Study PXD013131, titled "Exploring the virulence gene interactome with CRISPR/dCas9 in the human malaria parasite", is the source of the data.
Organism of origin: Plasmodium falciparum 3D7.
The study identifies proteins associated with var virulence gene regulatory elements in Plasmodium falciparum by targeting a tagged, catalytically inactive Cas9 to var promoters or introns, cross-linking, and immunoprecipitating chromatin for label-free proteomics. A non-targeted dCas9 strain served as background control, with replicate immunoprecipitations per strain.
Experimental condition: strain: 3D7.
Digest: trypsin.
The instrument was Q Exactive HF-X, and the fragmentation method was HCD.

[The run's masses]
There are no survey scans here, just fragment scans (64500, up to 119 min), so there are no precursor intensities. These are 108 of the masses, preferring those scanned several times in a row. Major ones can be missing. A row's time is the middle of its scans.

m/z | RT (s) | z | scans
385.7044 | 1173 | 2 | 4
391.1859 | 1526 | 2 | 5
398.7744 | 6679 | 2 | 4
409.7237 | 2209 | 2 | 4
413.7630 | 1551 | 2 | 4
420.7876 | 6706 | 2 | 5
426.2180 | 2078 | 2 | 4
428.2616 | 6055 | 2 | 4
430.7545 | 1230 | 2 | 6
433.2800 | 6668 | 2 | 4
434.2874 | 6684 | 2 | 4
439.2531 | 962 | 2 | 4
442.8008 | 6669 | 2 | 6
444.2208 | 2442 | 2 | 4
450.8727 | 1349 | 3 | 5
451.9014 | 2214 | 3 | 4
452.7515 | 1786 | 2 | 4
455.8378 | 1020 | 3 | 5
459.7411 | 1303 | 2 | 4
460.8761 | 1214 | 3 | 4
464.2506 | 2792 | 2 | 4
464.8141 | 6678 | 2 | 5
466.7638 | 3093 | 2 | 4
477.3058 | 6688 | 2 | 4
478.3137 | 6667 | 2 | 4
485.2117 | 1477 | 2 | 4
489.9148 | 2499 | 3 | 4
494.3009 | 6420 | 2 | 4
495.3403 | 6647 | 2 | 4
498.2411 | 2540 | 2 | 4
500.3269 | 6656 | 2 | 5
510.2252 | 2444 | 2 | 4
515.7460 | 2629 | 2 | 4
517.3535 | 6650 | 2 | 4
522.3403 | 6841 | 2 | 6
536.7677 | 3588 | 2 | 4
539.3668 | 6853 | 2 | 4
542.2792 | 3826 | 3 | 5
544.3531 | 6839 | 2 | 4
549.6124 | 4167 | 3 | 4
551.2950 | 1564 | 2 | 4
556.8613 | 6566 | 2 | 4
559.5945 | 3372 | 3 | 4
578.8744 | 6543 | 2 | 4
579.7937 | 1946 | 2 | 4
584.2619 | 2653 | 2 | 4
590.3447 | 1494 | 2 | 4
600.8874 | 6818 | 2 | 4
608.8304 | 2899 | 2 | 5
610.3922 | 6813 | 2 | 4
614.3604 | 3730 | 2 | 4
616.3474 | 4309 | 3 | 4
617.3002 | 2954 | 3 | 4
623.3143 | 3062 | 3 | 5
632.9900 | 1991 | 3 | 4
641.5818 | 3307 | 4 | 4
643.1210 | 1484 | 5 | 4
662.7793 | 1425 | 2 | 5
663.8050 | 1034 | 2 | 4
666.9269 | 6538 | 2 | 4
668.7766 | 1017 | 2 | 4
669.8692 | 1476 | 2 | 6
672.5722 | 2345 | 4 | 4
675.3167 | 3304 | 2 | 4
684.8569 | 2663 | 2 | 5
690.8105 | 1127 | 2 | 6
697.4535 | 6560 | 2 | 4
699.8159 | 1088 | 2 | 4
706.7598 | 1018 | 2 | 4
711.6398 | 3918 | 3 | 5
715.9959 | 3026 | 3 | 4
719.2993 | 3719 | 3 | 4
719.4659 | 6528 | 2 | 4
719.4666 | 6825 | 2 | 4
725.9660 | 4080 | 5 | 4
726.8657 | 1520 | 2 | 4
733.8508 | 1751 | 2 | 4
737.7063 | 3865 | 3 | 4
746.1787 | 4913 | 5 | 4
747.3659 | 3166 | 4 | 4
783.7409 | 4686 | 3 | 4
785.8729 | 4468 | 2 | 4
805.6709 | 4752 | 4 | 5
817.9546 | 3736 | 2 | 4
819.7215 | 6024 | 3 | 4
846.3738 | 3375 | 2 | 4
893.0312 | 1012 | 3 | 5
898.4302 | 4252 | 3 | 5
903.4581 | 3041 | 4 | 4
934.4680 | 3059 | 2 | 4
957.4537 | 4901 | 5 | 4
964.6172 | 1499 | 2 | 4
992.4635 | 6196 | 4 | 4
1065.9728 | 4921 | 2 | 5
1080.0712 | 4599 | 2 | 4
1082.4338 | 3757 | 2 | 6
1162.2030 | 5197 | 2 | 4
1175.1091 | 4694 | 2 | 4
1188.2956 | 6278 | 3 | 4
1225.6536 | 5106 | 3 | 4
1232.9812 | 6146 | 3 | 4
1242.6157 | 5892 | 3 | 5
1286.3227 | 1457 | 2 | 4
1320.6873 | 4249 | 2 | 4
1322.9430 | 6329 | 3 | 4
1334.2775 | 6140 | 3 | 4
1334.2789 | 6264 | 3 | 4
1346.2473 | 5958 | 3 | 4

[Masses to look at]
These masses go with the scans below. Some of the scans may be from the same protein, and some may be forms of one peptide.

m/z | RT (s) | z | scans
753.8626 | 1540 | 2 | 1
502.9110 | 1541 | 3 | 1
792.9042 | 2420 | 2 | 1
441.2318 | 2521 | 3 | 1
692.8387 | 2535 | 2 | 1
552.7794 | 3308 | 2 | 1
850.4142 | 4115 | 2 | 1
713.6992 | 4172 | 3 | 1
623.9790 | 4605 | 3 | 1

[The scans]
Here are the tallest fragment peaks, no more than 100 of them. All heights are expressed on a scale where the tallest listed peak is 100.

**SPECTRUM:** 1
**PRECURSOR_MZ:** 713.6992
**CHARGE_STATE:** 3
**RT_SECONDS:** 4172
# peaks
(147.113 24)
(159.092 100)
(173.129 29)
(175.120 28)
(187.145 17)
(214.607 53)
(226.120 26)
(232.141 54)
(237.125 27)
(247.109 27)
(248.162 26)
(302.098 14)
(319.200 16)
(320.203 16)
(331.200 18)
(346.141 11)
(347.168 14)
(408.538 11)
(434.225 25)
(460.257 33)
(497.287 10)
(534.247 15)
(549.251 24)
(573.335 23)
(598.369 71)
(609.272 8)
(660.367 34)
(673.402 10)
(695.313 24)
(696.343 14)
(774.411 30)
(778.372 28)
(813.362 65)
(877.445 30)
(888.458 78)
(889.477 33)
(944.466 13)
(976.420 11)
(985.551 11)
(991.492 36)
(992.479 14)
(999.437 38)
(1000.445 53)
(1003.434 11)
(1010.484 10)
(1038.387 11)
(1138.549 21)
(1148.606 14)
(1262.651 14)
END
Candidate: KEGYTQAVNFLNNSILDGR (99%)
From: Nuclear cap-binding protein subunit 2 (PF3D7_0415500, Q8I1T2)
Marked peaks: 175.120 (y1 +R), 232.141 (y2 +G), 347.168 (y3 +D), 460.257 (y4 +L), 573.335 (y5 +I), 660.367 (y6 +S), 774.411 (y7 +N), 888.458 (y8 +N), 1148.606 (y10 +FL), 1262.651 (y11 +N), 778.372 (b7), 877.445 (b8 +V), 991.492 (b9 +N), 1138.549 (b10 +F)

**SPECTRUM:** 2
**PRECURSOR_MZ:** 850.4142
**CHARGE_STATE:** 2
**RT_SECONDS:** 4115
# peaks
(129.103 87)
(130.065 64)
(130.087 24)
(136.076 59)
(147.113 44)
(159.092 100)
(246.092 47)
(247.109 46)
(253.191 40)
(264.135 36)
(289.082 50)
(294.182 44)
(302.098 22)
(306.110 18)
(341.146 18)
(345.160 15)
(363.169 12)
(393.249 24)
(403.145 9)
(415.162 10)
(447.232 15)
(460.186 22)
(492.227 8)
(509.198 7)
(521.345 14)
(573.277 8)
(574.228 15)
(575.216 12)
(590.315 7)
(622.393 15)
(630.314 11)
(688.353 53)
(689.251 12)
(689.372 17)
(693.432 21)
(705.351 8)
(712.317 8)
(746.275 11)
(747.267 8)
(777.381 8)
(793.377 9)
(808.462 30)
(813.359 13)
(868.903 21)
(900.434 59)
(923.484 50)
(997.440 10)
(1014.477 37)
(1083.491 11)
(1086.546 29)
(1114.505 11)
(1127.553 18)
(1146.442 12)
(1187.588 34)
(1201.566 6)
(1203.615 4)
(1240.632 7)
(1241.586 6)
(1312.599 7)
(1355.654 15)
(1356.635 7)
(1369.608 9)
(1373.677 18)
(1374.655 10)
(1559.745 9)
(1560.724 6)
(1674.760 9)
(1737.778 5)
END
Candidate: MNVDLLNPDPVEESK (99%)
From: 40S ribosomal protein S27 (PF3D7_1308300, Q8IEN2)
Marked peaks: 147.113 (y1 +K), 492.227 (y4 +EES), 688.353 (y6 +PV), 900.434 (y8 +PD), 1014.477 (y9 +N), 1127.553 (y10 +L), 1240.632 (y11 +L), 1355.654 (y12 +D), 246.092 (b2 +MN), 345.160 (b3 +V), 460.186 (b4 +D), 573.277 (b5 +L), 129.103 (y1-H2O), 130.087 (y1-NH3), 997.440 (y9-NH3)

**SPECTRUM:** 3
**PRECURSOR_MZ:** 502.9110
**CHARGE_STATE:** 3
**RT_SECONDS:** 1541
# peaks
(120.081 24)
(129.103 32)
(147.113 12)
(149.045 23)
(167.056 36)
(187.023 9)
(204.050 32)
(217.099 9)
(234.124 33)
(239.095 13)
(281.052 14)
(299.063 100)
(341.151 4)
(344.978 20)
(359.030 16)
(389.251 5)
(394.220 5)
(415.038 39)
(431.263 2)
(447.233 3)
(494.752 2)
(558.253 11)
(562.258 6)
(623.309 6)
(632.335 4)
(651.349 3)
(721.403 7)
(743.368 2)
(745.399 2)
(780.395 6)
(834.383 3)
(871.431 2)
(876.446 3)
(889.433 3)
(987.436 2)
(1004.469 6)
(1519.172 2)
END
Candidate: NFIQDEQQDKNK (99%)
From: Rhoptry protein (PF3D7_1229300, Q8I5C6)
Marked peaks: 147.113 (y1 +K), 389.251 (y3 +KN), 632.335 (y5 +QD), 889.433 (y7 +EQ), 1004.469 (y8 +D), 623.309 (y10²⁺ +IQ), 129.103 (y1-H2O), 743.368 (y6-NH3), 871.431 (y7-H2O), 987.436 (y8-NH3), 558.253 (y9-NH3²⁺), 234.124 (a2), 120.081 (imm(F))

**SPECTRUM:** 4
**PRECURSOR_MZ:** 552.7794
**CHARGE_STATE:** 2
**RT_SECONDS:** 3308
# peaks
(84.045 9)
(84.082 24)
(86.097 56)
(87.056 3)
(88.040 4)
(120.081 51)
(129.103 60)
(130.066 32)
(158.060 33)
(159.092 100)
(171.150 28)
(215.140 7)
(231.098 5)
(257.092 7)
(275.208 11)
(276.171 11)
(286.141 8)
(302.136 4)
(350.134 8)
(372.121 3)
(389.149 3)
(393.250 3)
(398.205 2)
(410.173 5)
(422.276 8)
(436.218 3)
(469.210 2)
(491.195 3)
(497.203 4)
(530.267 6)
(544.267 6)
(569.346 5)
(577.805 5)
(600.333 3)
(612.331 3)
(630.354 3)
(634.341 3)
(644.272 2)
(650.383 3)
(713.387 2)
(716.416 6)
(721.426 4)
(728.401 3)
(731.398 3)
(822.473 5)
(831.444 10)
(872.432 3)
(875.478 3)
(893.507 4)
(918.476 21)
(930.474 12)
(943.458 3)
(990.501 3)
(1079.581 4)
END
Candidate: WSDFFFKK (99%)
From: Rhoptry protein (PF3D7_1229300, Q8I5C6)
Marked peaks: 275.208 (y2 +KK), 422.276 (y3 +F), 569.346 (y4 +F), 716.416 (y5 +F), 831.444 (y6 +D), 918.476 (y7 +S), 389.149 (b3 +WSD), 129.103 (y1-H2O), 544.267 (parent-NH3²⁺), 350.134 (internal SDF), 410.173 (internal DFF), 497.203 (internal SDFF), 84.082 (imm(K-NH3)), 88.040 (imm(D)), 120.081 (imm(F)), 159.092 (imm(W))
Probably mixed in: TLKGETTTEAVDAATAEKVFK, 4+, precursor 553.29. Ions: 215.140 (b2), 393.250 (y3), 721.426 (y6), 731.398 (b7), 822.473 (y7), 893.507 (y8), 1079.581 (y10)

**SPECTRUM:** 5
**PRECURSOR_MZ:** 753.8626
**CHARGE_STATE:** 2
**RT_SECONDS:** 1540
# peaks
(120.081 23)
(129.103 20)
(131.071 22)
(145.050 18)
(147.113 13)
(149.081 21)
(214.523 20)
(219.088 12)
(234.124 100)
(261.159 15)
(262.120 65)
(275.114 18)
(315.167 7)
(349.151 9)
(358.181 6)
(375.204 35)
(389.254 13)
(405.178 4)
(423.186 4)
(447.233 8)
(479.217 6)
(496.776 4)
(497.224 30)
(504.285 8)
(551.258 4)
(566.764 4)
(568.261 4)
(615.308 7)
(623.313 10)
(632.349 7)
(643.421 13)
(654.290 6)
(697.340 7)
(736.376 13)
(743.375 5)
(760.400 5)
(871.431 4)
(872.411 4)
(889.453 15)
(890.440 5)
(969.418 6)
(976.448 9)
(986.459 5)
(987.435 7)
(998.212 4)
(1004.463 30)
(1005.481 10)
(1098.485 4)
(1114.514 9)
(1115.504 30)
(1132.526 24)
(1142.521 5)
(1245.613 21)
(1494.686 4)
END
The same neutral mass as scan 3, in a different charge state and at about the same time. Recurring here: scan 3's y1, y3, y5, y7, y8 and y10²⁺.
Candidate: NFIQDEQQDKNK (99%)
From: Rhoptry protein (PF3D7_1229300, Q8I5C6)
Marked peaks: 147.113 (y1 +K), 261.159 (y2 +N), 389.254 (y3 +K), 504.285 (y4 +D), 632.349 (y5 +Q), 760.400 (y6 +Q), 889.453 (y7 +E), 1004.463 (y8 +D), 1132.526 (y9 +Q), 566.764 (y9²⁺), 1245.613 (y10 +I), 623.313 (y10²⁺), 262.120 (b2 +NF), 375.204 (b3 +I), 129.103 (y1-H2O), 615.308 (y5-NH3), 743.375 (y6-NH3), 871.431 (y7-H2O), 872.411 (y7-NH3), 986.459 (y8-H2O), 987.435 (y8-NH3), 1114.514 (y9-H2O), 1115.504 (y9-NH3), 358.181 (b3-NH3), 234.124 (a2), 120.081 (imm(F))

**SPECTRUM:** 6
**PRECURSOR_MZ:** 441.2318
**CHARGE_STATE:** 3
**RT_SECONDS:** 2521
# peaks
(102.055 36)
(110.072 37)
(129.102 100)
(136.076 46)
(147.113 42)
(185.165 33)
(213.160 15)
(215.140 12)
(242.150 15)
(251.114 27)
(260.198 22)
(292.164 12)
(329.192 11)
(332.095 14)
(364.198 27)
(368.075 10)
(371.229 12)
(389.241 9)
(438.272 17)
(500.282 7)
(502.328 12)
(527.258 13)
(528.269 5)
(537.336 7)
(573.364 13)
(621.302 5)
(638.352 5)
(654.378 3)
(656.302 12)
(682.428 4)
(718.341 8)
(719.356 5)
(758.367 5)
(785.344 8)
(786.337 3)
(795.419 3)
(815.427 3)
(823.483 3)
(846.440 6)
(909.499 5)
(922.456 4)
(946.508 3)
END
Candidate: (ac)-AHLYEEVYKK (99%)
From: Nuclear cap-binding protein subunit 2 (PF3D7_0415500, Q8I1T2)
Marked peaks: 147.113 (y1 +K), 438.272 (y3 +YK), 537.336 (y4 +V), 795.419 (y6 +EE), 251.114 (b2 +(ac)-AH), 364.198 (b3 +L), 527.258 (b4 +Y), 656.302 (b5 +E), 785.344 (b6 +E), 129.102 (y1-H2O), 102.055 (imm(E)), 110.072 (imm(H)), 136.076 (imm(Y))

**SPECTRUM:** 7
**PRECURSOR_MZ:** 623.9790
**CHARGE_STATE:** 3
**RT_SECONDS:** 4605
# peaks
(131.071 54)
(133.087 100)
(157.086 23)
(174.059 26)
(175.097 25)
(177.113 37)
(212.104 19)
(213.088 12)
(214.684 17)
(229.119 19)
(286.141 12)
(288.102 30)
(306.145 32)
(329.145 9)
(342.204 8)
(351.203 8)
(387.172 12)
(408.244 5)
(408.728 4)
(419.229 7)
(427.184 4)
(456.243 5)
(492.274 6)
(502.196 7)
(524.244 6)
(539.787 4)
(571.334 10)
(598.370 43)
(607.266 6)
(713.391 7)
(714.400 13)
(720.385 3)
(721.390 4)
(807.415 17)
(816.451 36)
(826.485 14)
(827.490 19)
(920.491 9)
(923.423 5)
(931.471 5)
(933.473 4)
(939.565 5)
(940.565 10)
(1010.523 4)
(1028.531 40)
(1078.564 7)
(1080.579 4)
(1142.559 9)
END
Candidate: (ac)-MNVDLLNPDPVEESKK (99%)
From: 40S ribosomal protein S27 (PF3D7_1308300, Q8IEN2)
Marked peaks: 816.451 (y7), 408.728 (y7²⁺), 931.471 (y8 +D), 1028.531 (y9 +P), 174.059 (b1 +(ac)-M), 288.102 (b2 +N), 387.172 (b3 +V), 502.196 (b4 +D), 1010.523 (y9-H2O), 329.145 (internal NVD), 342.204 (internal DLL)

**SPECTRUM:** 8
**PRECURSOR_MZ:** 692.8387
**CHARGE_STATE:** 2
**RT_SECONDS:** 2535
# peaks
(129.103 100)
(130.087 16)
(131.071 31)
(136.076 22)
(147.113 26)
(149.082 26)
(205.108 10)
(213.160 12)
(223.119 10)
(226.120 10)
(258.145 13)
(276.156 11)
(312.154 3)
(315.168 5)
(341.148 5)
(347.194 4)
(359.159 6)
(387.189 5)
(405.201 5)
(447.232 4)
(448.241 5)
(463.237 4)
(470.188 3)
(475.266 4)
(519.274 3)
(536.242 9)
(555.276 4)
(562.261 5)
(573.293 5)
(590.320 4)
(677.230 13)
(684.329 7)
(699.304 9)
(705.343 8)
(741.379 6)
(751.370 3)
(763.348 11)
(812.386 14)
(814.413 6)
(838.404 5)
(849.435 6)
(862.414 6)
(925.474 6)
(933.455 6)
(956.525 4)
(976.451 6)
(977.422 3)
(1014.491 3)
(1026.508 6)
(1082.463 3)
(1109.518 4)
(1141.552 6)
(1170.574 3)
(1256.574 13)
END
Candidate: KDDTILYMEEK (99%)
From: Rhoptry protein (PF3D7_1229300, Q8I5C6)
Marked peaks: 147.113 (y1 +K), 276.156 (y2 +E), 405.201 (y3 +E), 536.242 (y4 +M), 699.304 (y5 +Y), 812.386 (y6 +L), 925.474 (y7 +I), 463.237 (y7²⁺), 1026.508 (y8 +T), 1141.552 (y9 +D), 1256.574 (y10 +D), 359.159 (b3 +KDD), 573.293 (b5 +TI), 849.435 (b7 +LY), 1109.518 (b9 +ME), 129.103 (y1-H2O), 130.087 (y1-NH3), 258.145 (y2-H2O), 387.189 (y3-H2O), 562.261 (y9-H2O²⁺), 226.120 (b2-H2O), 341.148 (b3-H2O), 555.276 (b5-H2O), 684.329 (parent-NH3²⁺), 136.076 (imm(Y))

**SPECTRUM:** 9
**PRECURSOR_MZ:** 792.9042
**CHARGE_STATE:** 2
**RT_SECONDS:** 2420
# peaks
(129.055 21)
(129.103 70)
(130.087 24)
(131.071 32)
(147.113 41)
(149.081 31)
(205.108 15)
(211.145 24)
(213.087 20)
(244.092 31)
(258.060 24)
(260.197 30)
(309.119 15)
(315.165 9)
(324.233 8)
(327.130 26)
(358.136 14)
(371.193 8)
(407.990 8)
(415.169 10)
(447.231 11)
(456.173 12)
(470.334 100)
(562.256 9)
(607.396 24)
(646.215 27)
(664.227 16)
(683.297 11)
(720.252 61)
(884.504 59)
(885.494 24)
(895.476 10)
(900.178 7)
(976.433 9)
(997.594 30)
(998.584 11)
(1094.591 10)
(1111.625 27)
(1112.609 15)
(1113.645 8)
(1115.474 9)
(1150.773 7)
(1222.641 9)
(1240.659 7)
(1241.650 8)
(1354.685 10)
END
Candidate: ETNENINYHPLIK (99%)
From: Rhoptry protein (PF3D7_1229300, Q8I5C6)
Marked peaks: 147.113 (y1 +K), 260.197 (y2 +I), 470.334 (y4 +PL), 607.396 (y5 +H), 884.504 (y7 +NY), 997.594 (y8 +I), 1111.625 (y9 +N), 1240.659 (y10 +E), 1354.685 (y11 +N), 1115.474 (b9), 129.103 (y1-H2O), 130.087 (y1-NH3), 1094.591 (y9-NH3), 1222.641 (y10-H2O), 213.087 (b2-H2O), 327.130 (b3-H2O), 456.173 (b4-H2O), 683.297 (b6-H2O), 211.145 (internal PL), 244.092 (internal NE), 358.136 (internal NEN)

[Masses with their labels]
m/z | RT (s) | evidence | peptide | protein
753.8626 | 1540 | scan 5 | NFIQDEQQDKNK | Rhoptry protein (Q8I5C6)
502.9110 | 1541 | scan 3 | NFIQDEQQDKNK | Rhoptry protein (Q8I5C6)
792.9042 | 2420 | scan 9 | ETNENINYHPLIK | Rhoptry protein (Q8I5C6)
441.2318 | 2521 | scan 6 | (ac)-AHLYEEVYKK | Nuclear cap-binding protein subunit 2 (Q8I1T2)
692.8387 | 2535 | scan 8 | KDDTILYMEEK | Rhoptry protein (Q8I5C6)
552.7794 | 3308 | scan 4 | WSDFFFKK | Rhoptry protein (Q8I5C6)
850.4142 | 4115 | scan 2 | MNVDLLNPDPVEESK | 40S ribosomal protein S27 (Q8IEN2)
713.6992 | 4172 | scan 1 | KEGYTQAVNFLNNSILDGR | Nuclear cap-binding protein subunit 2 (Q8I1T2)
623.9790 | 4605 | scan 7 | (ac)-MNVDLLNPDPVEESKK | 40S ribosomal protein S27 (Q8IEN2)

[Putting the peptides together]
- Scans 1 and 6: 2 peptides of Nuclear cap-binding protein subunit 2 (PF3D7_0415500, Q8I1T2). These scans cover residues 2-11 and 85-103 of its 234 residues.
- Scans 2 and 7: 2 peptides of 40S ribosomal protein S27 (PF3D7_1308300, Q8IEN2). These scans cover residues 1-16 of its 82 residues.
- Scans 3, 4, 5, 8 and 9: 4 peptides of Rhoptry protein (PF3D7_1229300, Q8I5C6). These scans cover residues 575-587, 644-654, 689-696 and 793-804 of its 990 residues.